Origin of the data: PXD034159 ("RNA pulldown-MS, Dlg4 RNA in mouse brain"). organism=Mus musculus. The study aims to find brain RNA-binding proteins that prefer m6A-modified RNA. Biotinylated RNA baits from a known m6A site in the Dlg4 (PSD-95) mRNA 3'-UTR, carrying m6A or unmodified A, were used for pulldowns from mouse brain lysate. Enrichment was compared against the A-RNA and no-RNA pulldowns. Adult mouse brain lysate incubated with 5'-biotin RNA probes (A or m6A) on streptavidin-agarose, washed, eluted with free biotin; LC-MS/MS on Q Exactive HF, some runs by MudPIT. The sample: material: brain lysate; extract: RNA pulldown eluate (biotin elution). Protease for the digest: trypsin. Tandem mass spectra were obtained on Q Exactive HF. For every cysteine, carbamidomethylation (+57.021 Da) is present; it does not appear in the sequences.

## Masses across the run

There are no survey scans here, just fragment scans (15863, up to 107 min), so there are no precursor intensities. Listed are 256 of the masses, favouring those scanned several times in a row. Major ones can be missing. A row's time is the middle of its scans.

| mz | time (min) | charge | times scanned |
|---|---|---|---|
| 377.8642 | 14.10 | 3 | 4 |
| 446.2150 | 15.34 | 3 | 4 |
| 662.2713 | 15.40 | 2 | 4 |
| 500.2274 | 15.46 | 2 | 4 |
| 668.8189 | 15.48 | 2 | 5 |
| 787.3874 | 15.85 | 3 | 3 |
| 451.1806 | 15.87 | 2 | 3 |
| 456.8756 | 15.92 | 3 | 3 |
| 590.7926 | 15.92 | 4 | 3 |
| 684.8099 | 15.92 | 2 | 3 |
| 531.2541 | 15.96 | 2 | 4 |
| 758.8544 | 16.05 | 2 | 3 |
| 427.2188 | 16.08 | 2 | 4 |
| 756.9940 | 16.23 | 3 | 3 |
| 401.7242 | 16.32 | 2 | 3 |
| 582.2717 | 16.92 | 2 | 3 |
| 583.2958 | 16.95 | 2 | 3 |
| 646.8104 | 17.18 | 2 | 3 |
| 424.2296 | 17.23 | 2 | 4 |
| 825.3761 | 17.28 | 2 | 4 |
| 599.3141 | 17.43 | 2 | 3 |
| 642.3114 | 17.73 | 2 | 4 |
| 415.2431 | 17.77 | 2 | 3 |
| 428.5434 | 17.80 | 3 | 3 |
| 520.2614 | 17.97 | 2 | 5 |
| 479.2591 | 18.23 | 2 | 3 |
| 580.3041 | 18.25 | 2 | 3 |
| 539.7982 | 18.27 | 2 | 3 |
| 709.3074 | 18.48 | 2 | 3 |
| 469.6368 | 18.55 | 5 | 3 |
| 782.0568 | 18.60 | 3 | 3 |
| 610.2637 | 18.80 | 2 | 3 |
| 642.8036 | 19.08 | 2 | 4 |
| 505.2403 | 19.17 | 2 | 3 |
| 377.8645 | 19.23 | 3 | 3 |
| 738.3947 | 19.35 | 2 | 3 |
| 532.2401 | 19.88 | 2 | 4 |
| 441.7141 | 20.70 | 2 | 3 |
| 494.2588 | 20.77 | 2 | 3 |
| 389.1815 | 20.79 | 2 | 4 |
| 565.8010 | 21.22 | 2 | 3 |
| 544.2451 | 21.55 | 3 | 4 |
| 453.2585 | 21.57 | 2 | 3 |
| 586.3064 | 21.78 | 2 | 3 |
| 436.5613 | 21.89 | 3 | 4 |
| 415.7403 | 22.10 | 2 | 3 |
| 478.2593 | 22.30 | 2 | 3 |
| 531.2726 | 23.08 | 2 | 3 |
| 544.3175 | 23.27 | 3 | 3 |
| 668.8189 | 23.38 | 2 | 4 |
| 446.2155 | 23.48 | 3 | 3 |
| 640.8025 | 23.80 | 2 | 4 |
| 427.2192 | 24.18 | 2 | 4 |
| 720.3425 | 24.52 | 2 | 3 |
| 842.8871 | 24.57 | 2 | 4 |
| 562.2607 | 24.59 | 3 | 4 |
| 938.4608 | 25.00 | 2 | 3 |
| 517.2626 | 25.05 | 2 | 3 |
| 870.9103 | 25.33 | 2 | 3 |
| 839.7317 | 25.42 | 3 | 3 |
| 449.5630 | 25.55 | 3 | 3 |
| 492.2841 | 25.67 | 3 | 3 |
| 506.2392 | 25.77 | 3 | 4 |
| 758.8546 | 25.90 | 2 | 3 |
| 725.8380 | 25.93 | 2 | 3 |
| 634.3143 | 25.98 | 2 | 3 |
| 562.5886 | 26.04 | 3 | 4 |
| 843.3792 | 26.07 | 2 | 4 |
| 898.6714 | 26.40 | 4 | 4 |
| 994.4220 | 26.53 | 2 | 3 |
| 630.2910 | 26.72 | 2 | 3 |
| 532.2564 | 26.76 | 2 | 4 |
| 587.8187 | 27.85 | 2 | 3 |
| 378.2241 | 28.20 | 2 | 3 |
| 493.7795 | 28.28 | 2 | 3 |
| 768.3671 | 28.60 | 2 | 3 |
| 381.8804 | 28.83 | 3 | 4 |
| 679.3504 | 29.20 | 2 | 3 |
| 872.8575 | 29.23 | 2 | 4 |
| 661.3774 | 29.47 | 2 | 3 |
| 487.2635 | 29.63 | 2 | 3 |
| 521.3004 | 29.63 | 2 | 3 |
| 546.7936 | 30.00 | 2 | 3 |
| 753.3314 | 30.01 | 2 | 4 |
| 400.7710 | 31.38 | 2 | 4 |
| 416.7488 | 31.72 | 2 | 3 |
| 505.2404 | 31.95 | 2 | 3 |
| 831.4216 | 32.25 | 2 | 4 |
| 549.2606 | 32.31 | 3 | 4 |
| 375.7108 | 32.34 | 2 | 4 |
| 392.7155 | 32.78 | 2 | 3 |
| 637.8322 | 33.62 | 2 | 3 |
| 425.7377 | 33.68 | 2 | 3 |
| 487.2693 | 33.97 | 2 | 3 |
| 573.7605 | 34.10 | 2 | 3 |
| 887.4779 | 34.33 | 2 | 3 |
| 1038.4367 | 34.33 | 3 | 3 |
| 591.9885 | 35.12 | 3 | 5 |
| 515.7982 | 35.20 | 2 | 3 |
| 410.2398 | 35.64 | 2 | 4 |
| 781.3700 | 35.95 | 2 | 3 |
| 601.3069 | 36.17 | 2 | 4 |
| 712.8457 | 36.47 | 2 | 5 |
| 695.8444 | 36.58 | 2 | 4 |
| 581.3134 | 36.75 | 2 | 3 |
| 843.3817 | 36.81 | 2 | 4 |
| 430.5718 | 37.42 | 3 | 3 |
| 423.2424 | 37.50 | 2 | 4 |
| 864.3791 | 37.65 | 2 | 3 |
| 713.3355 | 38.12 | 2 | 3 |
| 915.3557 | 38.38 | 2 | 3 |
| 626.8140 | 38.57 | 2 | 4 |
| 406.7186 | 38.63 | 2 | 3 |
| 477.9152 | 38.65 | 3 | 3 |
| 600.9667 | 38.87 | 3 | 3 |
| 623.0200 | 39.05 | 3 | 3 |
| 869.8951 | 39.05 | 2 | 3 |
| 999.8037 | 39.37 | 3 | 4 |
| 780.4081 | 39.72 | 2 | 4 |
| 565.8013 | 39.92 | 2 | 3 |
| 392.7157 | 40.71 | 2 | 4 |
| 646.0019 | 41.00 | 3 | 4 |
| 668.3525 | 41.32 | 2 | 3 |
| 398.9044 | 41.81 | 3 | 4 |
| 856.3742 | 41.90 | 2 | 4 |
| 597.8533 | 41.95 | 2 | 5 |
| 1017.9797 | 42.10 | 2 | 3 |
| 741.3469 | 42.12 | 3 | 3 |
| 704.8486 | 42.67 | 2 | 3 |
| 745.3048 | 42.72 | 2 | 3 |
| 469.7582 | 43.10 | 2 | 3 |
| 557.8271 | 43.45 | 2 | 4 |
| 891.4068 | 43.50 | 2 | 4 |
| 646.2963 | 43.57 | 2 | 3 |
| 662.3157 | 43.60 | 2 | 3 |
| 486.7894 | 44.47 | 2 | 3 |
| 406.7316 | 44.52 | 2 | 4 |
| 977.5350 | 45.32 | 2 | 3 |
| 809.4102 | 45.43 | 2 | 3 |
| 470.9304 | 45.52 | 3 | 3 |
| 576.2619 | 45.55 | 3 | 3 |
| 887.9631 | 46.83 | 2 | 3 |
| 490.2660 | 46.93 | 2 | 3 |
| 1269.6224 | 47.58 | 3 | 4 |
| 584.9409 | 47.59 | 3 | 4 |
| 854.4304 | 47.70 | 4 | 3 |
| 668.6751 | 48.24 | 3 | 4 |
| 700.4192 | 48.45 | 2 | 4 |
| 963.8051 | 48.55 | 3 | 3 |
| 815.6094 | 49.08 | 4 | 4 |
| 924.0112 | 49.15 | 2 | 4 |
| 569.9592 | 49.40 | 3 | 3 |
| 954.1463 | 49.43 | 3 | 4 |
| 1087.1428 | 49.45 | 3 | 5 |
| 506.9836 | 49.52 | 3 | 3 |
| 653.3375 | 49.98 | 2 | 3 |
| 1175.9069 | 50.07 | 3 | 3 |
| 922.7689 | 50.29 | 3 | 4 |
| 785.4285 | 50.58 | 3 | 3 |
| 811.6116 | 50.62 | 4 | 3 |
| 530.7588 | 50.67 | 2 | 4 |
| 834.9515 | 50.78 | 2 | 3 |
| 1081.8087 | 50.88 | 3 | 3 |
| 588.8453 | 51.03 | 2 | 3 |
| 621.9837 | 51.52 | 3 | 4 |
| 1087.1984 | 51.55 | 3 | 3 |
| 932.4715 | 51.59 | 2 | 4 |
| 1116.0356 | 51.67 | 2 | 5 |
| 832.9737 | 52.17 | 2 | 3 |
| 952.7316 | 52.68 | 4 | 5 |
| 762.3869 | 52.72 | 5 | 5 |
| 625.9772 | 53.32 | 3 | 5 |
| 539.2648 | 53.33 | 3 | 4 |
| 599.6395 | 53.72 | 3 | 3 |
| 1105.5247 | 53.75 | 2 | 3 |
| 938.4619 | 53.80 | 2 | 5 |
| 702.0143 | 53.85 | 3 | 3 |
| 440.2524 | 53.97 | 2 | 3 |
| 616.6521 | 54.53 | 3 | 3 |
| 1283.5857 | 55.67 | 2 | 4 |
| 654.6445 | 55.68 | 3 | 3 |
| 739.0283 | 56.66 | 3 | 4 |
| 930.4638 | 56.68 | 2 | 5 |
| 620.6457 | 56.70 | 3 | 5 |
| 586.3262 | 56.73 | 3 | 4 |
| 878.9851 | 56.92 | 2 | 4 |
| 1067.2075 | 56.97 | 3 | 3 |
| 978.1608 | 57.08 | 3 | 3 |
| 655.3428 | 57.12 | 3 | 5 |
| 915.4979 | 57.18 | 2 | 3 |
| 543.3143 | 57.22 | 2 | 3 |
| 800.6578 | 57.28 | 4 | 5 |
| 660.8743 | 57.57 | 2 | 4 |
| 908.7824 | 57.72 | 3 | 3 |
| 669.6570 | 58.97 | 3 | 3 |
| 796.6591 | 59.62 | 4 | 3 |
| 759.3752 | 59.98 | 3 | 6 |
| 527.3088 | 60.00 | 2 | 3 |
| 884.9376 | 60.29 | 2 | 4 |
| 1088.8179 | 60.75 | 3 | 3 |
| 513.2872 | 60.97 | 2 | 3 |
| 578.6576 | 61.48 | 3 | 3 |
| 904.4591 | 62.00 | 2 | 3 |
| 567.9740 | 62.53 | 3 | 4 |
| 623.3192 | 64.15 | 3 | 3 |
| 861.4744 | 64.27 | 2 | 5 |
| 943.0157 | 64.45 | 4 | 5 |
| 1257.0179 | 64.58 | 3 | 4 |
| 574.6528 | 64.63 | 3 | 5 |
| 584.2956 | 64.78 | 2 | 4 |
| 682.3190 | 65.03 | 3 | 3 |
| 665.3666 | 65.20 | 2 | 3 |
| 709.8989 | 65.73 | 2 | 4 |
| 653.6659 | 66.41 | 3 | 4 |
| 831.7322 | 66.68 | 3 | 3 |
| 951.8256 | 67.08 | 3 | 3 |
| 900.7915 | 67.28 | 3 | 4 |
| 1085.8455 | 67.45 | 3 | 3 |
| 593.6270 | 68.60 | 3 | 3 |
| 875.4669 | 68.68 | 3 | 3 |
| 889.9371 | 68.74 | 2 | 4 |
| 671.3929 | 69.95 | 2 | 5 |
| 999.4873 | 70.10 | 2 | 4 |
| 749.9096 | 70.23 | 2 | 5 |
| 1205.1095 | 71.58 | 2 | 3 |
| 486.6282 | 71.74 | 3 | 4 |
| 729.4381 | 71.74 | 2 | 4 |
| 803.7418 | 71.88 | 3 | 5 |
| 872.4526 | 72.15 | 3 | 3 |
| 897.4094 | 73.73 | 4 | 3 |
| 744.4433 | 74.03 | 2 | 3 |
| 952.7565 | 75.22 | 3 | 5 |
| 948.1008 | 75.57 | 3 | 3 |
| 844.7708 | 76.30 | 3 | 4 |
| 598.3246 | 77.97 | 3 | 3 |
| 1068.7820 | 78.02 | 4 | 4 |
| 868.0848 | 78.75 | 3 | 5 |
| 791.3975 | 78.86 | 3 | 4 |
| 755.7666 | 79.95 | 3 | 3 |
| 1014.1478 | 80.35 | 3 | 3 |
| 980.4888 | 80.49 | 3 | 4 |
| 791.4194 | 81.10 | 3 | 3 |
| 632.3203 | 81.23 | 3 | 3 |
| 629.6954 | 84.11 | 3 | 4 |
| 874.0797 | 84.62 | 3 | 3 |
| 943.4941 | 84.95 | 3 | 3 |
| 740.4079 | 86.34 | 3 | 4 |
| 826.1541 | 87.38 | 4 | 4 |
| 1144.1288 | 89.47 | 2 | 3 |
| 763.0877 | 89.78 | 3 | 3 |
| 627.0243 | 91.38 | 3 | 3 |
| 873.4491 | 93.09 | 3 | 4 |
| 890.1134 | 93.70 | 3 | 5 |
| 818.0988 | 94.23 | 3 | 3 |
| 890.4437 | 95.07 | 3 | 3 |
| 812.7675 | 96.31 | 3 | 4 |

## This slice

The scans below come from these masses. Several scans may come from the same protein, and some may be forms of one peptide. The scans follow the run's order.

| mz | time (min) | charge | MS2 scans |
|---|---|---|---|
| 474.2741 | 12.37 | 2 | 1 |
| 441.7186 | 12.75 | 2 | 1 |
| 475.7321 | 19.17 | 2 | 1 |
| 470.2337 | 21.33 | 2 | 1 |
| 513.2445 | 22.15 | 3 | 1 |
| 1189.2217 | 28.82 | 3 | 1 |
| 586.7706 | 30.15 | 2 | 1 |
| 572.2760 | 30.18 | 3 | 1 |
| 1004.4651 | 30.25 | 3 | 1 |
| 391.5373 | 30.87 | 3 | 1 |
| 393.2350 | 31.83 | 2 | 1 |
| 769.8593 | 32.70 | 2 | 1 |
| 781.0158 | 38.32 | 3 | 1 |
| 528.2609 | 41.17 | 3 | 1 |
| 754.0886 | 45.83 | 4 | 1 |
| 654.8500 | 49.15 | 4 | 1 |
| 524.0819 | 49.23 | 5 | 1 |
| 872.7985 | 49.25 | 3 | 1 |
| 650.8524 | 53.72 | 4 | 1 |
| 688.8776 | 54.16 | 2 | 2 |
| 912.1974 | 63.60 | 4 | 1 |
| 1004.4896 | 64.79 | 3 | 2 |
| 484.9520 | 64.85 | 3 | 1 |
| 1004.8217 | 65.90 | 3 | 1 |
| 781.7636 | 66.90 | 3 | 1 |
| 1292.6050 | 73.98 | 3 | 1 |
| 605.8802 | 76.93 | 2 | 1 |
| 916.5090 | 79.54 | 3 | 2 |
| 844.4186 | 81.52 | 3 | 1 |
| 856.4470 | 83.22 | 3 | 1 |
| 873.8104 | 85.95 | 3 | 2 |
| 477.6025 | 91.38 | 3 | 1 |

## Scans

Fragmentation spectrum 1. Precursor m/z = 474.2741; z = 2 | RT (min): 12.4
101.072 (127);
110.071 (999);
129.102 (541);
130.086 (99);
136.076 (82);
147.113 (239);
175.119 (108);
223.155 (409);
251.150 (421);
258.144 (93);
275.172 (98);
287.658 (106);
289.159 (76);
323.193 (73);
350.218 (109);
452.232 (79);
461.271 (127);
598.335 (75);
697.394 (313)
Interpreted peaks: imm. Q 101.072, imm. H 110.071, y1-H2O 129.102, y1-NH3 130.086, y1 147.113, a2 223.155, b2 251.150, y2-NH3 258.144, y2 275.172, b5++ 287.658, b3 350.218, y4 461.271, y5 598.335, y6 697.394
Interpretation: HLVHSVQK
Reliability: 0.99
Protein: Disks large-associated protein 3 (Dlgap3, Q6PFD5) (or a close relative)

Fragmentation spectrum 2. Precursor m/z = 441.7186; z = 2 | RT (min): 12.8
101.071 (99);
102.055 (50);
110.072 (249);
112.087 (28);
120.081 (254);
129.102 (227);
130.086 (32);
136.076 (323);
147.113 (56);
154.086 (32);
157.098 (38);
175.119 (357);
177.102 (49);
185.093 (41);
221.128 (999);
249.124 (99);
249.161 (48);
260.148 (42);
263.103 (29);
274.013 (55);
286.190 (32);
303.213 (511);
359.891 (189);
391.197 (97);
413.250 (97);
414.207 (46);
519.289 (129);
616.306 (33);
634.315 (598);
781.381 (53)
Interpreted peaks: imm. R-NH3 112.087, imm. F 120.081, y1 175.119, a2 221.128, b2 249.124, y4++ 260.148, internal FD 263.103, y2-NH3 286.190, y2 303.213, y6++ 391.197, y4 519.289, y5-H2O 616.306, y5 634.315, y6 781.381
Interpretation: TFDTDKR
Reliability: 0.99
Protein: Cxx1c protein (Rtl8c, Q9D6I0)

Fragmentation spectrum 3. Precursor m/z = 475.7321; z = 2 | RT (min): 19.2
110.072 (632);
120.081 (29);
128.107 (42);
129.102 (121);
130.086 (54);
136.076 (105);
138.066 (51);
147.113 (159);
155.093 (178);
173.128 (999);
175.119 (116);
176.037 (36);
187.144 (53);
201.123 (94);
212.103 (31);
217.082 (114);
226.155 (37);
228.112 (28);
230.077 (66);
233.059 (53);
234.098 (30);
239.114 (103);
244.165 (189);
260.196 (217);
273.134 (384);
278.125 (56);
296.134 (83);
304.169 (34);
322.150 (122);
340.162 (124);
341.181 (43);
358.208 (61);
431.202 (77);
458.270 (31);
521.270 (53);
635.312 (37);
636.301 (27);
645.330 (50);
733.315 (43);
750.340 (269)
Interpreted peaks: none made
Interpretation: no peptide assigned

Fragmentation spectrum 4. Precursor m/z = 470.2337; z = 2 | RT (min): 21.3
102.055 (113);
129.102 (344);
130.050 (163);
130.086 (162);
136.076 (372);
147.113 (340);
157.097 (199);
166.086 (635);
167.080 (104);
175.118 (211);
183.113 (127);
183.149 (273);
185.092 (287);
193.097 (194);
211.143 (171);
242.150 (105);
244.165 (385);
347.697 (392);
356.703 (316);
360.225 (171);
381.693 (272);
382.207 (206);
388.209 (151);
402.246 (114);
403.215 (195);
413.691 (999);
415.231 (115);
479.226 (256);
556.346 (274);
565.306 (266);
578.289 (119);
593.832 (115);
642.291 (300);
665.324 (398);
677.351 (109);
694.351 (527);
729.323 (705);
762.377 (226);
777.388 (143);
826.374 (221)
Interpreted peaks: y1-H2O 129.102, y1-NH3 130.086, imm. Y 136.076, y1 147.113, a2 183.149, b2 211.143, y7-CH4SO++ 381.693, y7++ 413.691, y4-CH4SO 415.231, y4 479.226, y5-CH4SO 578.289, y5 642.291, y6-CH4SO 665.324, y6 729.323, y7-CH4SO 762.377, y7 826.374
Interpretation: LPSYGM[+15.9949]QK
Reliability: 0.99
Protein: ATP-dependent DNA/RNA helicase DHX36 (Dhx36, Q8VHK9)

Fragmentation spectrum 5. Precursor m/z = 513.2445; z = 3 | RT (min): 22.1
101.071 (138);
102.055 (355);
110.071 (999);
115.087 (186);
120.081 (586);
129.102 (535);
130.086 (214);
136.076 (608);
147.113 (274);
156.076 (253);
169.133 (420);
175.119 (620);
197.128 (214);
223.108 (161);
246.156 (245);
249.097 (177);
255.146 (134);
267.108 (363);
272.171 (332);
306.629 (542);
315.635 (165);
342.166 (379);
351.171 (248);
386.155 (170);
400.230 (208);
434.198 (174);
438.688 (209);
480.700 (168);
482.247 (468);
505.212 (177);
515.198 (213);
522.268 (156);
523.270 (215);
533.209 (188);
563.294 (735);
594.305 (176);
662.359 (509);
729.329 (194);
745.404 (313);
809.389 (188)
Interpreted peaks: imm. Q 101.071, a1 102.055, imm. H 110.071, imm. Y 136.076, internal PV-CO 169.133, y1 175.119, internal PV 197.128, b2-H2O 249.097, y2-NH3 255.146, b2 267.108, y2 272.171, b5-H2O++ 306.629, b5++ 315.635, b3-H2O 386.155, y3 400.230, b7++ 438.688, a4 505.212, b4-H2O 515.198, b4 533.209, y4 563.294, y5 662.359, b6 729.329, y6 809.389
Interpretation: EHHEPVM[+15.9949]VYQPR
Reliability: 0.99
Protein: Death-associated protein kinase 1 (Dapk1, Q80YE7)

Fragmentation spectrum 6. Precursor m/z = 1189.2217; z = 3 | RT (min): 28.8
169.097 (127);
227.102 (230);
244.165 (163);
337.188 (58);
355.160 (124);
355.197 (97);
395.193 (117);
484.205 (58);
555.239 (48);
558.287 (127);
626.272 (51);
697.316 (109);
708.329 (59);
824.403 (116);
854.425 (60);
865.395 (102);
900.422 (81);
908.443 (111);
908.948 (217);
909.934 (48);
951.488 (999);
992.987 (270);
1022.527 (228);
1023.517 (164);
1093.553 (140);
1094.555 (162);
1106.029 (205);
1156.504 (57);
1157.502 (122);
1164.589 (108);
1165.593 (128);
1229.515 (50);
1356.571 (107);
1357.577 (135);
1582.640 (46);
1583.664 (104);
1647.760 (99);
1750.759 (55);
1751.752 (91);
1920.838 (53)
Interpreted peaks: internal PA 169.097, internal EP 227.102, y2 244.165, internal PAPA 337.188, internal EQP 355.160, internal PEK 355.197, internal PEPA 395.193, internal EEQP 484.205, internal PEQEA 555.239, y6 558.287, internal PEQEAA 626.272, y18++ 824.403, y10 854.425, y20++ 908.443, y20++ M+1 908.948, y11 951.488, y12 1022.527, y13 1093.553, y13 M+1 1094.555, y14 1164.589, y14 M+1 1165.593, b13 1356.571, b13 M+1 1357.577, b17 1750.759, b17 M+1 1751.752
Interpretation: AEPEKSEGAAEEQPEPAPAPEQEAAAPGPAAGGEAPK
Reliability: 0.90
Protein: Brain acid soluble protein 1 (Basp1, Q91XV3)

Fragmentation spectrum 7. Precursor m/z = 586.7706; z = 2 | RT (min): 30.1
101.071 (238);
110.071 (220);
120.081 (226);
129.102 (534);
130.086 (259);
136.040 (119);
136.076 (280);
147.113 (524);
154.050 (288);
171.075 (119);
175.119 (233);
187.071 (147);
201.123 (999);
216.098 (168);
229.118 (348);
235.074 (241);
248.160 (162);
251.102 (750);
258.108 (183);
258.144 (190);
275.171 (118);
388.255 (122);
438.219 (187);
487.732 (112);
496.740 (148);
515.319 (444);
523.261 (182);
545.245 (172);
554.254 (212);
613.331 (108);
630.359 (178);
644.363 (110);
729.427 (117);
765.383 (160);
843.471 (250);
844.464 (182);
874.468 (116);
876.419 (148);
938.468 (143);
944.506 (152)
Interpreted peaks: imm. F 120.081, y1-H2O 129.102, y1-NH3 130.086, y1 147.113, b2-CH4SO 171.075, b2 235.074, y2 248.160, y5 515.319, y6 644.363, y8-CH4SO 874.468, y8 938.468
Interpretation: SM[+15.9949]M[+15.9949]FEPGLTK
Reliability: 0.99
Protein: Death-associated protein kinase 1 (Dapk1, Q80YE7)

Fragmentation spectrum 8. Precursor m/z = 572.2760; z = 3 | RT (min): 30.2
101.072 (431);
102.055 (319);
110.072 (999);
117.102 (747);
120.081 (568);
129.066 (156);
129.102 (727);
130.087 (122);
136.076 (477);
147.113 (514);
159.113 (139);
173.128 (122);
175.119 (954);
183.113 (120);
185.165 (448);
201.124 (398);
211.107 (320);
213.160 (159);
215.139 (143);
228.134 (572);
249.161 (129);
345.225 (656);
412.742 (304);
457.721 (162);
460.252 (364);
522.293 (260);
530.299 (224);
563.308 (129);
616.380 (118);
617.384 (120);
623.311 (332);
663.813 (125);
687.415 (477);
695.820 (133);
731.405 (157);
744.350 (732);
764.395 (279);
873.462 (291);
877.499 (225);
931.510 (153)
Interpreted peaks: imm. Q 101.072, imm. H 110.072, imm. Y 136.076, y1 175.119, b2-NH3 211.107, b2 228.134, y3 345.225, y4 460.252, y5 623.311, y11++ 695.820, y12++ 744.350, y7 873.462
Interpretation: VQPGHCYHLYN[+0.9840]GLR
Reliability: 0.99
Protein: ATP-dependent DNA/RNA helicase DHX36 (Dhx36, Q8VHK9)

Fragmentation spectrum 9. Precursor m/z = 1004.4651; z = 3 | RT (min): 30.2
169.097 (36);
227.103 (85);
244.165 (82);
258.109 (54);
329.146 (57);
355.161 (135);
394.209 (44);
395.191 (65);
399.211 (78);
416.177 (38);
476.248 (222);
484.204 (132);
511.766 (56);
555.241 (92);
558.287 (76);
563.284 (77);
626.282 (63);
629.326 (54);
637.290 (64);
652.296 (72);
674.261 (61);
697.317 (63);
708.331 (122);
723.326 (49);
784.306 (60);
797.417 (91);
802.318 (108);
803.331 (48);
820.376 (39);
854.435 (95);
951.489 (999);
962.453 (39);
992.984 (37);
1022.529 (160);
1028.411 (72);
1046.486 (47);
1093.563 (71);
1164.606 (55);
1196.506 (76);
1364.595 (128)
Compared with scan 6, this peptide measures about 554.27 Da lighter. The peaks in common include that scan's y2, y6, y10, y11, y12, y13 and y14. Moved by the same mass: that scan's b13 to 802.318 (b8 here), b17 to 1196.506 (b12 here).
Interpreted peaks: internal PA 169.097, internal PE 227.103, y2 244.165, internal EQ 258.109, internal QEA 329.146, internal EQP 355.161, internal PGPAA 394.209, internal PEPA 395.191, y9++ 399.211, b5 416.177, y11++ 476.248, internal EEQP 484.204, y12++ 511.766, internal PEQEA 555.241, y6 558.287, internal PEPAPA 563.284, internal PEQEAA 626.282, y7 629.326, internal PAPEQE 652.296, b7 674.261, b8-H2O 784.306, y9 797.417, b8 802.318, y10 854.435, y11 951.489, y12 1022.529, b10 1028.411, y13 1093.563, y14 1164.606, b12 1196.506, b14 1364.595
Interpretation: SEGAAEEQPEPAPAPEQEAAAPGPAAGGEAPK
Reliability: 0.90
Protein: Brain acid soluble protein 1 (Basp1, Q91XV3)

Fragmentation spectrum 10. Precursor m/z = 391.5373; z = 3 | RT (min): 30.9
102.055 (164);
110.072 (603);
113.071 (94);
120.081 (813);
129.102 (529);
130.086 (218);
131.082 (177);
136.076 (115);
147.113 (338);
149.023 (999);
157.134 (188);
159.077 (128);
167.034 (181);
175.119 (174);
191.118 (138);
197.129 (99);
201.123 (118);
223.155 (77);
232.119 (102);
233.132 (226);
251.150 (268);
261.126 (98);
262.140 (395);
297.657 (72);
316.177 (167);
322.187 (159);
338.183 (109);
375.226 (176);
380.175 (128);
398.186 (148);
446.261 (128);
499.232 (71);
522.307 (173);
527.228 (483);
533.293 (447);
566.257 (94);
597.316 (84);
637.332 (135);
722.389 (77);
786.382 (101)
Interpreted peaks: imm. E 102.055, imm. H 110.072, y1-H2O 129.102, y1-NH3 130.086, y1 147.113, a2 223.155, b2 251.150, y2 262.140, y3 375.226, b3-H2O 380.175, b3 398.186, y4 446.261, a4 499.232, b4 527.228, y5 533.293
Interpretation: HLM[+15.9949]ELSALDK
Reliability: 0.99
Protein: ATP-dependent DNA/RNA helicase DHX36 (Dhx36, Q8VHK9)

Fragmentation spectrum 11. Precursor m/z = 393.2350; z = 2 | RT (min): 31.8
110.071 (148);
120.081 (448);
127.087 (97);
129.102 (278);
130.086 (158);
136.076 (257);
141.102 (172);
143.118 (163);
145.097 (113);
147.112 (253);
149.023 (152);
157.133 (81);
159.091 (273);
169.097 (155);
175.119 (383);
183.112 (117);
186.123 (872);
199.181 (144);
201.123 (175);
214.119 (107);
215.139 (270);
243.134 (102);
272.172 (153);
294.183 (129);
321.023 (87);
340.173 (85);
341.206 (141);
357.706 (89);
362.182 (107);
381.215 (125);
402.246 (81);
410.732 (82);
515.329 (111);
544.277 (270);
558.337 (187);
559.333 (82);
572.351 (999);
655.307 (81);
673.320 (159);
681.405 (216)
Interpreted peaks: y1 175.119, a2 186.123, b2 214.119, y3 402.246, y4 515.329, y5 572.351
Interpretation: NVGLNLR
Reliability: 0.95
Protein: Protein-tyrosine kinase 2-beta (Ptk2b, Q9QVP9)

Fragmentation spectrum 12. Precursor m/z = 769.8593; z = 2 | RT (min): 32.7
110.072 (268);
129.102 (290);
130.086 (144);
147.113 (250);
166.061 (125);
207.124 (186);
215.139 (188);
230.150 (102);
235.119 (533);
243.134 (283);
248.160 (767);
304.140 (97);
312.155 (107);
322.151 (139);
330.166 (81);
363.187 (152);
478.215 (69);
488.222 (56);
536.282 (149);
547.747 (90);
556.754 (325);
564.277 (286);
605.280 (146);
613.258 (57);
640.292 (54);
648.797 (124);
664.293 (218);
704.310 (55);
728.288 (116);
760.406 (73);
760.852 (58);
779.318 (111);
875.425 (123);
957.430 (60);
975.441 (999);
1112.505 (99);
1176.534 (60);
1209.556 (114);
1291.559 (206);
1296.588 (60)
Interpreted peaks: imm. H 110.072, y1-H2O 129.102, y1-NH3 130.086, y1 147.113, internal PH-CO 207.124, a2 215.139, y2-H2O 230.150, internal PH 235.119, b2 243.134, y2 248.160, internal SPH-H2O 304.140, b3-H2O 312.155, internal SPH 322.151, b3 330.166, y3 363.187, y4 478.215, y8++ 488.222, a5 536.282, y9-H2O++ 547.747, y9++ 556.754, b5 564.277, y10++ 605.280, internal PVDWD 613.258, y11++ 648.797, y5 664.293, y12-H2O++ 704.310, internal PVDWDD 728.288, parent-H2O++ 760.852, y6 779.318, b8 875.425, y8-H2O 957.430, y8 975.441, y9 1112.505, b10 1176.534, y10 1209.556, b11 1291.559, y11 1296.588
Interpretation: IESPHPVDWDDTK
Reliability: 0.99
Protein: ATP-dependent DNA/RNA helicase DHX36 (Dhx36, Q8VHK9)

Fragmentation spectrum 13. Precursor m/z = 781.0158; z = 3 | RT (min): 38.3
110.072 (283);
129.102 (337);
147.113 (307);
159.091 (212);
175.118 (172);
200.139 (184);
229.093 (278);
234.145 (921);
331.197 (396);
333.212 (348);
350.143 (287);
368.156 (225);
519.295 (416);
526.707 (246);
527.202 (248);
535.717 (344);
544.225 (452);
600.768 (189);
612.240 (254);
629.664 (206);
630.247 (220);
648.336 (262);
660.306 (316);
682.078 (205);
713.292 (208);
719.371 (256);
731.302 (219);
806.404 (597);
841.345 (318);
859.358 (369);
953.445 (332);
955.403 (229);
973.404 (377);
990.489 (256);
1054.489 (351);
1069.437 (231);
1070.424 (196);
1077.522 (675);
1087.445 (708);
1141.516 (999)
Interpreted peaks: imm. H 110.072, y1-H2O 129.102, y1 147.113, imm. W 159.091, internal NN 229.093, y2 234.145, y3 333.212, b3-H2O 350.143, b3 368.156, y4 519.295, b9-NH3++ 535.717, b9++ 544.225, b10++ 600.768, b5-H2O 612.240, b5 630.247, y5 648.336, b6-H2O 713.292, y6 719.371, b6 731.302, y7 806.404, b7-H2O 841.345, b7 859.358, y8 953.445, b8 973.404, y9-CH4SO 990.489, y9 1054.489, b9-H2O 1069.437, b9-NH3 1070.424, y10-CH4SO 1077.522, b9 1087.445, y10 1141.516
Interpretation: ETHFDTQNNISTM[+15.9949]SAEWVSK
Reliability: 0.99
Protein: ATP-dependent DNA/RNA helicase DHX36 (Dhx36, Q8VHK9)

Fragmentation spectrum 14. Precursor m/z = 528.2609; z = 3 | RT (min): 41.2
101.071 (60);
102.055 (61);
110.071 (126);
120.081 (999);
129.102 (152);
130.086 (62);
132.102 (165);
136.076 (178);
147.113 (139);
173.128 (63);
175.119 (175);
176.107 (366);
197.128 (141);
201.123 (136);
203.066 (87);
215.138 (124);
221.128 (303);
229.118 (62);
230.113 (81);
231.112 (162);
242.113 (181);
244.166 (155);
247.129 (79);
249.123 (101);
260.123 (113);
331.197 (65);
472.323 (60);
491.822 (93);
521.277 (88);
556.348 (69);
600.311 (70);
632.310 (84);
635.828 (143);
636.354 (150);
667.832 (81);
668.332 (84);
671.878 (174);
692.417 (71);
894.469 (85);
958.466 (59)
Interpreted peaks: imm. H 110.071, imm. F 120.081, y1 175.119, a2 221.128, internal TAG 230.113, b2-H2O 231.112, b2 249.123, y4 472.323, y11-CH4SO++ 600.311, y11++ 632.310, y12-CH4SO++ 635.828, y12++ 667.832, y12++ M+1 668.332, y6-CH4SO 692.417
Interpretation: FTAGTFSDHM[+15.9949]ALLR
Reliability: 0.90
Protein: 3'-5' RNA helicase YTHDC2 (Ythdc2, B2RR83)

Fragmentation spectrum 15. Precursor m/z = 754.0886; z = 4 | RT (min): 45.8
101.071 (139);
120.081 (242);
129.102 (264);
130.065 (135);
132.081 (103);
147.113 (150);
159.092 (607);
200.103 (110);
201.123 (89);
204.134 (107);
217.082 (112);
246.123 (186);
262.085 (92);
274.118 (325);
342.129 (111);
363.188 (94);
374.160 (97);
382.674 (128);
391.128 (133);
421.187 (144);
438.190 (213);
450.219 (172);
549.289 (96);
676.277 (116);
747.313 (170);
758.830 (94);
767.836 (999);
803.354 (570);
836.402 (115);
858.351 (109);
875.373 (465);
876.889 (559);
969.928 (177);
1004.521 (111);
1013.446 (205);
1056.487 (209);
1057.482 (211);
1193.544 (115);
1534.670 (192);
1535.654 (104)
Interpreted peaks: imm. Q 101.071, imm. F 120.081, y1-H2O 129.102, y1 147.113, imm. W 159.092, internal AQ 200.103, internal IS 201.123, b2 217.082, b5++ 274.118, internal PED 342.129, y3 363.188, b7++ 374.160, internal SWF 421.187, b8++ 438.190, y4 450.219, y5 549.289, b6 676.277, b7 747.313, y14-H2O++ 758.830, y14++ 767.836, y15++ 803.354, y8 836.402, b8-NH3 858.351, b8 875.373, y16++ 876.889, y17++ 969.928, y18++ 1013.446, y10 1056.487, b10-H2O 1057.482, y11 1193.544, y14 1534.670
Interpretation: TDKDSEAQISWFAPEDHGYGTEVSSEK
Reliability: 0.99
Protein: ATP-dependent DNA/RNA helicase DHX36 (Dhx36, Q8VHK9)

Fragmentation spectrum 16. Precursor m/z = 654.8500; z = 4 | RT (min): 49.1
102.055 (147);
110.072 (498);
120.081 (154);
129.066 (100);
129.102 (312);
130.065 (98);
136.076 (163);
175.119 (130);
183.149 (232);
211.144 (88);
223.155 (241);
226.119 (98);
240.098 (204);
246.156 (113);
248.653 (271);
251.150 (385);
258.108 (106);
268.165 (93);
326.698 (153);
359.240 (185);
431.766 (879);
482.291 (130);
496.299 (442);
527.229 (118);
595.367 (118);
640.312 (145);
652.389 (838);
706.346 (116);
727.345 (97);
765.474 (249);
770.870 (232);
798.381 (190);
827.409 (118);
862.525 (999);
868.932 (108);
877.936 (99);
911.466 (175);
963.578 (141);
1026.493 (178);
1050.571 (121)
Interpreted peaks: imm. E 102.055, imm. H 110.072, y1 175.119, internal PL-CO 183.149, internal PL 211.144, a2 223.155, internal QE-H2O 240.098, y2 246.156, y4++ 248.653, b2 251.150, internal QE 258.108, internal PLG 268.165, y6++ 326.698, y3 359.240, y8++ 431.766, y9++ 482.291, y4 496.299, b4 527.229, y5 595.367, b5 640.312, y6 652.389, b12++ 706.346, b6 727.345, y7 765.474, b13++ 770.870, b7 798.381, b14++ 827.409, y8 862.525, b15-H2O++ 868.932, b15++ 877.936, b8 911.466, y9 963.578, b9 1026.493
Interpretation: HLM[+15.9949]ELSALDKQEELTPLGVHLAR
Reliability: 0.99
Protein: ATP-dependent DNA/RNA helicase DHX36 (Dhx36, Q8VHK9)

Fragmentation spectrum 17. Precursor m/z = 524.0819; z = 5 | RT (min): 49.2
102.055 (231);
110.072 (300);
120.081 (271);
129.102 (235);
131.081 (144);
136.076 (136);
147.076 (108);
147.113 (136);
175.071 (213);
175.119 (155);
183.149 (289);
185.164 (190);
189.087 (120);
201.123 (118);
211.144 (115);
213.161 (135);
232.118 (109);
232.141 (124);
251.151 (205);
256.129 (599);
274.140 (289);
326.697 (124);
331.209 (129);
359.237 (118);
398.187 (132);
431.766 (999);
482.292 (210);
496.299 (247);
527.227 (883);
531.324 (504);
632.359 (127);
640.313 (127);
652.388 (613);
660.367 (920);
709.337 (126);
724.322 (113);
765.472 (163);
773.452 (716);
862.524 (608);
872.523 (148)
The same neutral mass as scan 16, in a different charge state and at about the same time. Shared peaks include that scan's y3, y4, y6, y6++, y7, y8, y8++ and y9++.
Interpreted peaks: imm. E 102.055, imm. H 110.072, y1 175.119, internal PL-CO 183.149, internal LS 201.123, internal PL 211.144, b2 251.151, y6++ 326.697, y3 359.237, b3 398.187, y8++ 431.766, y9++ 482.292, y4 496.299, b4 527.227, b5 640.313, y6 652.388, b6-H2O 709.337, y7 765.472, y8 862.524
Interpretation: HLM[+15.9949]ELSALDKQEELTPLGVHLAR
Reliability: 0.99
Protein: ATP-dependent DNA/RNA helicase DHX36 (Dhx36, Q8VHK9)
Probable second peptide in the scan: SSVLESLVGR [z=2] - b2 175.071, y2 232.141, b3 274.140, y3 331.209, y5 531.324, y6 660.367, y7 773.452, y8 872.523

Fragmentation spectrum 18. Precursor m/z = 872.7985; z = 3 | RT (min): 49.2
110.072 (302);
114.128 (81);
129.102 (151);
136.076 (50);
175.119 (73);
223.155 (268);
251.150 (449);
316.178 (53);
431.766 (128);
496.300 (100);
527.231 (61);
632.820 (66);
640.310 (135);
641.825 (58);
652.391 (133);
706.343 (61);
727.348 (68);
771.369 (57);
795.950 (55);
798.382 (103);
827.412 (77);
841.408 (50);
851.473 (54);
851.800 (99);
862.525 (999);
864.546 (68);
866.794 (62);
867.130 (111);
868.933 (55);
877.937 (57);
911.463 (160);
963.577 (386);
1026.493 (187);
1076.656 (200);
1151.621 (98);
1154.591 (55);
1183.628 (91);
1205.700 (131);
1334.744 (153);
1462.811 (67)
Same neutral mass as scan 17, at another charge and at about the same time. The peaks in common include scan 17's b2, b4, b5, y1, y4, y6, y8 and y8++.
Interpreted peaks: imm. H 110.072, y1 175.119, a2 223.155, b2 251.150, y8++ 431.766, y4 496.300, b4 527.231, b11-H2O++ 632.820, b5 640.310, b11++ 641.825, y6 652.391, b12++ 706.343, b6 727.348, y14++ 795.950, b7 798.382, b14++ 827.412, y8 862.525, parent-H2O+++ 866.794, parent-NH3+++ 867.130, b15-H2O++ 868.933, b15++ 877.937, b8 911.463, y9 963.577, b9 1026.493, y10 1076.656, y21-CH4SO++ 1151.621, b10 1154.591, y21++ 1183.628, y11 1205.700, y12 1334.744, y13 1462.811
Interpretation: HLM[+15.9949]ELSALDKQEELTPLGVHLAR
Reliability: 0.99
Protein: ATP-dependent DNA/RNA helicase DHX36 (Dhx36, Q8VHK9)

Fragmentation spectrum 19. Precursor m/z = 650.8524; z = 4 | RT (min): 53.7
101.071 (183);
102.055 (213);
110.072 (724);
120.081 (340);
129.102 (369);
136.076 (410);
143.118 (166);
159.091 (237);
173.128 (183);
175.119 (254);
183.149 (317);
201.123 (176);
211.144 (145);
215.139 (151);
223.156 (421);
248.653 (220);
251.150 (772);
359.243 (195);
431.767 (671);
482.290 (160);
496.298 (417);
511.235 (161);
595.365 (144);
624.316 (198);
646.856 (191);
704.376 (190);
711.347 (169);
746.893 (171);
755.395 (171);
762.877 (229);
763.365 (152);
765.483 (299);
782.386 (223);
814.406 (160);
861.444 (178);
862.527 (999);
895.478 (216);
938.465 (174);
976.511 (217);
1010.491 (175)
Relative to scan 16, the neutral mass is about 15.99 Da lighter. The peaks in common include that scan's y3, y4, y4++, y5, y7, y8, y8++ and y9++. Moved by the same mass: that scan's b4 to 511.235, b5 to 624.316, b6 to 711.347, b7 to 782.386, b8 to 895.478.
Interpreted peaks: imm. Q 101.071, imm. E 102.055, imm. H 110.072, internal LS-CO 173.128, y1 175.119, internal PL-CO 183.149, internal LS 201.123, internal PL 211.144, internal LT 215.139, a2 223.156, y4++ 248.653, b2 251.150, y3 359.243, y8++ 431.767, y9++ 482.290, y4 496.298, b4 511.235, y5 595.365, b5 624.316, b6 711.347, b13++ 762.877, y7 765.483, b7 782.386, y8 862.527, b8 895.478, b9 1010.491
Interpretation: HLMELSALDKQEELTPLGVHLAR
Reliability: 0.99
Protein: ATP-dependent DNA/RNA helicase DHX36 (Dhx36, Q8VHK9)

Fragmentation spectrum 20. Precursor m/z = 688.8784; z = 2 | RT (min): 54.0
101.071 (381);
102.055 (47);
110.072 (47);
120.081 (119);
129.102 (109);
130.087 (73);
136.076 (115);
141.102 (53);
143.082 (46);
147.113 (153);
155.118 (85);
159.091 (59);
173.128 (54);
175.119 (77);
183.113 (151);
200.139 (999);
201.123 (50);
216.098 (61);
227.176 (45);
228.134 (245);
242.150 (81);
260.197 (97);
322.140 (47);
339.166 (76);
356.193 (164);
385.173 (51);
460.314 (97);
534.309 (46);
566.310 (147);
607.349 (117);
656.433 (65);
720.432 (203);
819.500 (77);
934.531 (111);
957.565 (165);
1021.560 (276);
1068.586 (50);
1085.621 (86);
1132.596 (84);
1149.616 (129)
Interpreted peaks: imm. Q 101.071, y1-H2O 129.102, y1-NH3 130.087, y1 147.113, internal TV-CO 173.128, internal TV-H2O 183.113, a2 200.139, internal TV 201.123, internal QS 216.098, b2 228.134, internal LQ 242.150, y2 260.197, b3-NH3 339.166, b3 356.193, y4 460.314, y10-H2O++ 566.310, y5 607.349, y6-CH4SO 656.433, y6 720.432, y7 819.500, y8 934.531, y9-CH4SO 957.565, y9 1021.560, y10-CH4SO 1085.621, y10-NH3 1132.596, y10 1149.616
Interpretation: NLQSDVLM[+15.9949]TVIK
Reliability: 0.99
Protein: ATP-dependent DNA/RNA helicase DHX36 (Dhx36, Q8VHK9)

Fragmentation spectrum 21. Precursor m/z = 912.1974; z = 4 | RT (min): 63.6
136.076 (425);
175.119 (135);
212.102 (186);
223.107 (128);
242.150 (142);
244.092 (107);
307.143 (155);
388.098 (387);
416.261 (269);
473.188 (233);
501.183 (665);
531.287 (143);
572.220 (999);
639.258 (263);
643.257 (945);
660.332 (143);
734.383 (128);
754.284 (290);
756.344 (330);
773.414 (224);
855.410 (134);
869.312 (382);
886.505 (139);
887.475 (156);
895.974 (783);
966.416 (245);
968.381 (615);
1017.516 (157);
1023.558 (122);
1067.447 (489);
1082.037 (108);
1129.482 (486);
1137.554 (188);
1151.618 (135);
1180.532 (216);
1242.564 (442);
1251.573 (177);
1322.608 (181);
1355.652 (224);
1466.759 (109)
Interpreted peaks: imm. Y 136.076, y1 175.119, internal PN 212.102, a2 223.107, internal LQ 242.150, internal EN 244.092, y3 416.261, y4 531.287, y5 660.332, y6 773.414, y7 886.505, y15++ 895.974, b8 966.416, y17++ 1017.516, y8 1023.558, y18++ 1082.037, b9 1129.482, y19-NH3++ 1137.554, y9 1151.618, b10 1242.564, b11 1355.652, y12 1466.759
Interpretation: SYIDRDSEYLLQENEPNLSLDQHLLEDLQR
Reliability: 0.99
Protein: ATP-dependent DNA/RNA helicase DHX36 (Dhx36, Q8VHK9)

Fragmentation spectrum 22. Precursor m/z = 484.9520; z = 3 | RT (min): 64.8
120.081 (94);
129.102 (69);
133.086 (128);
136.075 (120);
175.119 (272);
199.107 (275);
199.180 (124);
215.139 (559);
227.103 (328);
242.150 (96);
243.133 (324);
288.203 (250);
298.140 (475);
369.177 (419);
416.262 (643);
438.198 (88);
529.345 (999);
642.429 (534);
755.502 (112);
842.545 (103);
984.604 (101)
Interpreted peaks: y1 175.119, internal EP-CO 199.107, a2 215.139, internal EP 227.103, internal LQ 242.150, b2 243.133, y2 288.203, internal PEA 298.140, internal PEAA 369.177, y3 416.262, y4 529.345, y5 642.429, y7 842.545
Interpretation: LEPEAASLLLQLR
Reliability: 0.99
Protein: 3'-5' RNA helicase YTHDC2 (Ythdc2, B2RR83)

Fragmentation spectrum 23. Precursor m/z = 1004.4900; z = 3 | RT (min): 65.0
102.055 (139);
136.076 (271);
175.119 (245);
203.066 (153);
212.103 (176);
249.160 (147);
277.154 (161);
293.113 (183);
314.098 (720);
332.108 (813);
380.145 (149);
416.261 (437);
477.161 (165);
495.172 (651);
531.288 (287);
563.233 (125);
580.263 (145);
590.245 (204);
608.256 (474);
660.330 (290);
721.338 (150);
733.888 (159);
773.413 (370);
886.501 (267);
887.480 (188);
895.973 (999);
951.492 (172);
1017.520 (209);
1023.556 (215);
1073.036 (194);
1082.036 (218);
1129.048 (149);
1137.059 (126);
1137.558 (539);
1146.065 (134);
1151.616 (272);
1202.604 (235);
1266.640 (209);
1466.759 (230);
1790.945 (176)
Against scan 21, the neutral mass is about 634.31 Da lighter. The peaks in common include that scan's y6, y7, y8, y9, y12, y15++, y17++ and y18++. Shifted by that mass: scan 21's b8 to 332.108 (b3 here), b9 to 495.172 (b4 here), b10 to 608.256 (b5 here), b11 to 721.338 (b6 here).
Interpreted peaks: imm. E 102.055, imm. Y 136.076, y1 175.119, b2 203.066, internal PN 212.103, internal YL-CO 249.160, internal YL 277.154, internal EY 293.113, b3-H2O 314.098, b3 332.108, internal SEY 380.145, y3 416.261, b4-H2O 477.161, b4 495.172, y4 531.288, a5 580.263, b5-H2O 590.245, b5 608.256, y5 660.330, b6 721.338, y12++ 733.888, y6 773.413, y7 886.501, y15++ 895.973, y16-H2O++ 951.492, y17++ 1017.520, y8 1023.556, y18-H2O++ 1073.036, y18++ 1082.036, y19-H2O++ 1137.059, y19-NH3++ 1137.558, y19++ 1146.065, y9 1151.616, y20++ 1202.604, y10 1266.640, y12 1466.759, y15 1790.945
Interpretation: DSEYLLQENEPNLSLDQHLLEDLQR
Reliability: 0.99
Protein: ATP-dependent DNA/RNA helicase DHX36 (Dhx36, Q8VHK9)

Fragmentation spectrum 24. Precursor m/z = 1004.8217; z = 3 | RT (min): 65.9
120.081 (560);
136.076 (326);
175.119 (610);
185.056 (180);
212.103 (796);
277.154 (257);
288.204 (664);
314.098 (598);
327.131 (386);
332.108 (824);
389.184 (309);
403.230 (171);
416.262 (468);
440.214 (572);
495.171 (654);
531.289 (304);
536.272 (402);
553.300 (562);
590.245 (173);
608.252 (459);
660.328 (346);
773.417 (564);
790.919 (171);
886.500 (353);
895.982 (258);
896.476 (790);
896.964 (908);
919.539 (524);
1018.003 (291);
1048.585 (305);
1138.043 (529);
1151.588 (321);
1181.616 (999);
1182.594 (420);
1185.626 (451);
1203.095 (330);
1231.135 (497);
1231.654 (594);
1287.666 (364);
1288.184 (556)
Interpreted peaks: imm. Y 136.076, y1 175.119, b2-H2O 185.056, internal PN 212.103, internal YL 277.154, b3-H2O 314.098, b3 332.108, y3 416.262, b4 495.171, y4 531.289, b5-H2O 590.245, b5 608.252, y5 660.328, y6 773.417, y13++ 790.919, y7 886.500, y15++ 896.476, y17++ 1018.003, y19-NH3++ 1138.043, y20++ 1203.095
Interpretation: DSEYLLQENEPNLSLDQ[+0.9840]HLLEDLQR
Reliability: 0.45
Other contenders: DSEYLLQENEPN[+0.9840]LSLDQHLLEDLQR, probability 0.20; DSEYLLQEN[+0.9840]EPNLSLDQHLLEDLQR, probability 0.15
The site of the modification is ambiguous.
Protein: ATP-dependent DNA/RNA helicase DHX36 (Dhx36, Q8VHK9)

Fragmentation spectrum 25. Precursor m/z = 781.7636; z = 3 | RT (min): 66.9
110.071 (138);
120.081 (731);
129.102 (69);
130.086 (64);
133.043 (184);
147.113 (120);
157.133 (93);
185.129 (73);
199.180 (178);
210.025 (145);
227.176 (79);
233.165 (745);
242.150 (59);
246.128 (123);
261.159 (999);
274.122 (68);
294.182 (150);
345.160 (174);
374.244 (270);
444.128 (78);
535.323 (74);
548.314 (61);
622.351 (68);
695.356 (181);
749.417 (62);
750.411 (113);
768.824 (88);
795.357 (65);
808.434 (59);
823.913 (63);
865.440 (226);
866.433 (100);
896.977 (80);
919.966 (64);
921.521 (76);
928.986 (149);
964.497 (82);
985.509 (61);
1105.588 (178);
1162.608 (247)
Interpreted peaks: imm. H 110.071, imm. F 120.081, y1-H2O 129.102, y1-NH3 130.086, y1 147.113, internal LI-CO 199.180, internal LI 227.176, a2 233.165, b2 261.159, y2 294.182, b3 374.244, internal PLHSL 548.314, y5 622.351, internal PLHSLM[+15.9949] 695.356, y6 750.411, y14++ 823.913, y7 865.440, y16-CH4SO++ 896.977, y16-H2O++ 919.966, y16++ 928.986, y8 964.497, y17++ 985.509, y10 1162.608
Interpretation: FLIIPLHSLM[+15.9949]PTVN[+0.9840]QTQVFK
Reliability: 0.95
Protein: ATP-dependent DNA/RNA helicase DHX36 (Dhx36, Q8VHK9)

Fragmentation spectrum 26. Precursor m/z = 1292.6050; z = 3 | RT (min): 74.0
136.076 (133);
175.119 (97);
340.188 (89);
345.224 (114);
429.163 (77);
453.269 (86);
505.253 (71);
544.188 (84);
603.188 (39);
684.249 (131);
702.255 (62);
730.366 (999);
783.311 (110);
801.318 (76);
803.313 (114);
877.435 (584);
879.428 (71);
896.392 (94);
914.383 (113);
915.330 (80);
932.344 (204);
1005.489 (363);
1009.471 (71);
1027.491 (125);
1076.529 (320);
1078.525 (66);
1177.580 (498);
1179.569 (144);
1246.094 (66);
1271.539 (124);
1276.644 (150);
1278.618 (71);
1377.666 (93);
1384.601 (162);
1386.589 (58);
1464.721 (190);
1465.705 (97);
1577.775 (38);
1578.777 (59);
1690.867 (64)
Interpreted peaks: none made
Interpretation: no peptide assigned

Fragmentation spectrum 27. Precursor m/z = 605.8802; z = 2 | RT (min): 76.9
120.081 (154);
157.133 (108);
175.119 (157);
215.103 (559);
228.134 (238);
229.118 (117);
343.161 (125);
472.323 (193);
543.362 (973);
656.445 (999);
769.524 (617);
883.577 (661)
Interpreted peaks: y1 175.119, b2 215.103, internal LN 228.134, internal DL 229.118, internal DLN 343.161, y4 472.323, y5 543.362, y6 656.445, y7 769.524, y8 883.577
Interpretation: VDLNLIAALIR
Reliability: 0.99
Protein: ATP-dependent DNA/RNA helicase DHX36 (Dhx36, Q8VHK9)

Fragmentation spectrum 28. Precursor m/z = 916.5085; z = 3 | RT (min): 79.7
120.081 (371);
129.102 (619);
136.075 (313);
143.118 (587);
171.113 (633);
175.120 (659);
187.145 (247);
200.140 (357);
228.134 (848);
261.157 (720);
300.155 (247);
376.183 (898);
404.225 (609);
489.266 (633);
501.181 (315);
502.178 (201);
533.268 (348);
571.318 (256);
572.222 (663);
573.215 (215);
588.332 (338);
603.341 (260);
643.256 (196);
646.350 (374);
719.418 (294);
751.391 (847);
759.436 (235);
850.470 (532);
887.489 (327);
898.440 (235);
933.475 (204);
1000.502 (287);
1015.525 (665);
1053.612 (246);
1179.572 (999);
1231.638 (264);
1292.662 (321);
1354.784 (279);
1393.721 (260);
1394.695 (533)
Interpreted peaks: y1-H2O 129.102, imm. Y 136.075, y3 261.157, y4 376.183, y5 489.266, y6-NH3 571.318, y6 588.332, b14-H2O++ 719.418, y7 751.391, y8 850.470, b10 1053.612, y11 1179.572, y12 1292.662, b13 1354.784, y13 1393.721
Interpretation: KIVIATNIAETSITIDDVVYVIDGGK
Reliability: 0.90
Protein: ATP-dependent DNA/RNA helicase DHX36 (Dhx36, Q8VHK9)
Probable second peptide in the scan: AVEYLLELNNIIESQQQLLETQR [z=3] - b2 171.113, y1 175.120, b3 300.155, y3 404.225, y4 533.268, y5 646.350, y6 759.436, y7 887.489

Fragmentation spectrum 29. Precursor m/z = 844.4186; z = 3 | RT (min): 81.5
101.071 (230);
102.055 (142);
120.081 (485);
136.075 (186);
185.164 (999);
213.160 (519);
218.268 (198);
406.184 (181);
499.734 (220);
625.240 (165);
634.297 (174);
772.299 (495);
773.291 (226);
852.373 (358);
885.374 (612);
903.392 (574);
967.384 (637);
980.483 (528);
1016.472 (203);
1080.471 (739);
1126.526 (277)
Interpreted peaks: imm. Q 101.071, imm. E 102.055, a2 185.164, b2 213.160, y3 406.184, y5 634.297, y7 852.373, y8-CH4SO 903.392, y8 967.384, y9-CH4SO 1016.472, y9 1080.471
Interpretation: LVPDSDVEELLQILDAM[+15.9949]DICAR
Reliability: 0.90
Protein: Death-associated protein kinase 1 (Dapk1, Q80YE7)

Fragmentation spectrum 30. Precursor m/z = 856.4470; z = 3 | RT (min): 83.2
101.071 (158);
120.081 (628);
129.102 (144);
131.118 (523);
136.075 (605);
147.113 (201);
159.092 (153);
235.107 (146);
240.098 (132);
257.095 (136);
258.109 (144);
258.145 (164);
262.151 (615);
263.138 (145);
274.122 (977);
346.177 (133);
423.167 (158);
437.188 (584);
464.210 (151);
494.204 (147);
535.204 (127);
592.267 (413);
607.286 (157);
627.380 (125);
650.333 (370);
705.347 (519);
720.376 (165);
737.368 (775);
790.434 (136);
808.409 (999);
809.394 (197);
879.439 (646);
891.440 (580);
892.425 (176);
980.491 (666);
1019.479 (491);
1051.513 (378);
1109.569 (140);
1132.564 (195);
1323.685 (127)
Interpreted peaks: imm. Q 101.071, b2-H2O++ 120.081, imm. Y 136.075, imm. W 159.092, internal GSI 258.145, y2 262.151, y4 464.210, y5 592.267, b6 627.380, y6 705.347, b7 790.434, y7 891.440, y8 1019.479, b9 1051.513, y9 1132.564
Interpretation: KQGSILYCTTGIILQWLQSDSR
Reliability: 0.90
Protein: ATP-dependent DNA/RNA helicase DHX36 (Dhx36, Q8VHK9)
Probable second peptide in the scan: LCYVALDFEQEM[+15.9949]ATAASSSSLEK [z=3] - y1 147.113, b2 274.122, b5 607.286, y6 650.333, y7 737.368, y9 879.439

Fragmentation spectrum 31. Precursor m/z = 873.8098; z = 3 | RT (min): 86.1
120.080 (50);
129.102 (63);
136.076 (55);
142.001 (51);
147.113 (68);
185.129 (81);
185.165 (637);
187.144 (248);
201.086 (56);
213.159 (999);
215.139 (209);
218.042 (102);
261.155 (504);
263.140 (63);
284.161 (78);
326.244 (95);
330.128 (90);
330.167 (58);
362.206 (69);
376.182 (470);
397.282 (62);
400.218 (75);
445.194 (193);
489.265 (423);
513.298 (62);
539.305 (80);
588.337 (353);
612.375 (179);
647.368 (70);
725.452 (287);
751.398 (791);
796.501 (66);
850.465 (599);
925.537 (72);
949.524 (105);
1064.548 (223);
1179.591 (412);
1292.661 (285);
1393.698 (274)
Relative to scan 28, this peptide measures about 128.10 Da lighter. The peaks in common include scan 28's y4, y5, y6, y7, y8, y11, y12 and y13. Moved by the same mass: scan 28's b10 to 925.537 (b9 here).
Interpreted peaks: y1-H2O 129.102, imm. Y 136.076, y1 147.113, internal IA 185.129, a2 185.165, internal IT-CO 187.144, internal AE 201.086, b2 213.159, internal IT 215.139, y3 261.155, internal VY 263.140, b3 326.244, internal DDV 330.128, internal TID 330.167, internal VVY 362.206, y4 376.182, b4 397.282, internal IATN 400.218, internal TIDD 445.194, y5 489.265, y6 588.337, b6 612.375, b7 725.452, y7 751.398, b8 796.501, y8 850.465, b9 925.537, y9 949.524, y10 1064.548, y11 1179.591, y12 1292.661, y13 1393.698
Interpretation: IVIATNIAETSITIDDVVYVIDGGK
Reliability: 0.99
Protein: ATP-dependent DNA/RNA helicase DHX36 (Dhx36, Q8VHK9)

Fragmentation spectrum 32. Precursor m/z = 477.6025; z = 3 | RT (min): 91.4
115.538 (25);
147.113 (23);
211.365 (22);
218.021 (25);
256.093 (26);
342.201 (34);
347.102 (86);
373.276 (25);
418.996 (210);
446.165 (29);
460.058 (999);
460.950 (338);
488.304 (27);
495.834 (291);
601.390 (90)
Interpreted peaks: y1 147.113, b3 347.102, y3 373.276, b4 446.165, y4 488.304, y5 601.390
Interpretation: DCAVLSAILDLIK
Reliability: 0.90
Protein: ATP-dependent DNA/RNA helicase DHX36 (Dhx36, Q8VHK9)

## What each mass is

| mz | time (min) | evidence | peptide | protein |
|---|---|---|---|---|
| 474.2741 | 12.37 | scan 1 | HLVHSVQK | Dlgap3 (or a close relative) |
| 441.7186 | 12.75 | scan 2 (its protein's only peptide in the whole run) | TFDTDKR | Rtl8c (rests on one peptide) |
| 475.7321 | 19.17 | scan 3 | unknown | - |
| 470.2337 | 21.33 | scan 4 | LPSYGM[+15.9949]QK | Dhx36 |
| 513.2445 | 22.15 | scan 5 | EHHEPVM[+15.9949]VYQPR | Dapk1 |
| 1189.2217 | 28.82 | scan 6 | AEPEKSEGAAEEQPEPAPAPEQEAAAPGPAAGGEAPK | Basp1 |
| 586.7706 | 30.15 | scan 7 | SM[+15.9949]M[+15.9949]FEPGLTK | Dapk1 |
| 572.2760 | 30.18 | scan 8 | VQPGHCYHLYN[+0.9840]GLR | Dhx36 |
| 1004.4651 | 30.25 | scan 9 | SEGAAEEQPEPAPAPEQEAAAPGPAAGGEAPK | Basp1 |
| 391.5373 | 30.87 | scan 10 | HLM[+15.9949]ELSALDK | Dhx36 |
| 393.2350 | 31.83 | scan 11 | NVGLNLR | Ptk2b |
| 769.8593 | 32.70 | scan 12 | IESPHPVDWDDTK | Dhx36 |
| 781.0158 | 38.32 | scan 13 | ETHFDTQNNISTM[+15.9949]SAEWVSK | Dhx36 |
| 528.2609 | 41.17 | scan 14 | FTAGTFSDHM[+15.9949]ALLR | Ythdc2 |
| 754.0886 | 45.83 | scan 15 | TDKDSEAQISWFAPEDHGYGTEVSSEK | Dhx36 |
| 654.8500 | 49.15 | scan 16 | HLM[+15.9949]ELSALDKQEELTPLGVHLAR | Dhx36 |
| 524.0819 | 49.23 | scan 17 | HLM[+15.9949]ELSALDKQEELTPLGVHLAR | Dhx36 |
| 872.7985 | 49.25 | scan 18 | HLM[+15.9949]ELSALDKQEELTPLGVHLAR | Dhx36 |
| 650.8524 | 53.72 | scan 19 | HLMELSALDKQEELTPLGVHLAR | Dhx36 |
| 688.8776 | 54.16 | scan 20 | NLQSDVLM[+15.9949]TVIK | Dhx36 |
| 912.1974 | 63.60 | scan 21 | SYIDRDSEYLLQENEPNLSLDQHLLEDLQR | Dhx36 |
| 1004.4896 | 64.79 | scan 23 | DSEYLLQENEPNLSLDQHLLEDLQR | Dhx36 |
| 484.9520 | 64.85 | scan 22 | LEPEAASLLLQLR | Ythdc2 |
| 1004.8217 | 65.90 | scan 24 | DSEYLLQENEPNLSLDQ[+0.9840]HLLEDLQR (site uncertain) | Dhx36 |
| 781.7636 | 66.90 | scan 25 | FLIIPLHSLM[+15.9949]PTVN[+0.9840]QTQVFK | Dhx36 |
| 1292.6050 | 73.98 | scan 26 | unknown | - |
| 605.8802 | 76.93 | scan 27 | VDLNLIAALIR | Dhx36 |
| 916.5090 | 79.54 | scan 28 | KIVIATNIAETSITIDDVVYVIDGGK | Dhx36 |
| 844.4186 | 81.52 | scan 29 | LVPDSDVEELLQILDAM[+15.9949]DICAR | Dapk1 |
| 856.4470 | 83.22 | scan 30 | KQGSILYCTTGIILQWLQSDSR | Dhx36 |
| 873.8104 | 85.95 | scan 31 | IVIATNIAETSITIDDVVYVIDGGK | Dhx36 |
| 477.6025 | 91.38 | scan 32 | DCAVLSAILDLIK | Dhx36 |

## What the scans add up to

- Scans 4, 8, 10, 12, 13, 15, 16, 17, 18, 19, 20, 21, 23, 24, 25, 27, 28, 30, 31 and 32: 16 peptides of ATP-dependent DNA/RNA helicase DHX36 (Dhx36, Q8VHK9). These scans cover residues 99-125, 154-183, 200-207, 296-317, 333-344, 463-473, 512-531, 539-564, 567-586, 599-612, 666-688, 954-966 and 969-981 of its 1001 residues.
- Scans 5, 7 and 29: 3 peptides of Death-associated protein kinase 1 (Dapk1, Q80YE7). These scans cover residues 762-771, 1072-1093 and 1244-1255 of its 1442 residues.
- Scans 6 and 9: 2 peptides of Brain acid soluble protein 1 (Basp1, Q91XV3). These scans cover residues 87-123 of its 226 residues.
- Scans 14 and 22: 2 peptides of 3'-5' RNA helicase YTHDC2 (Ythdc2, B2RR83). These scans cover residues 904-917 and 1130-1142 of its 1445 residues.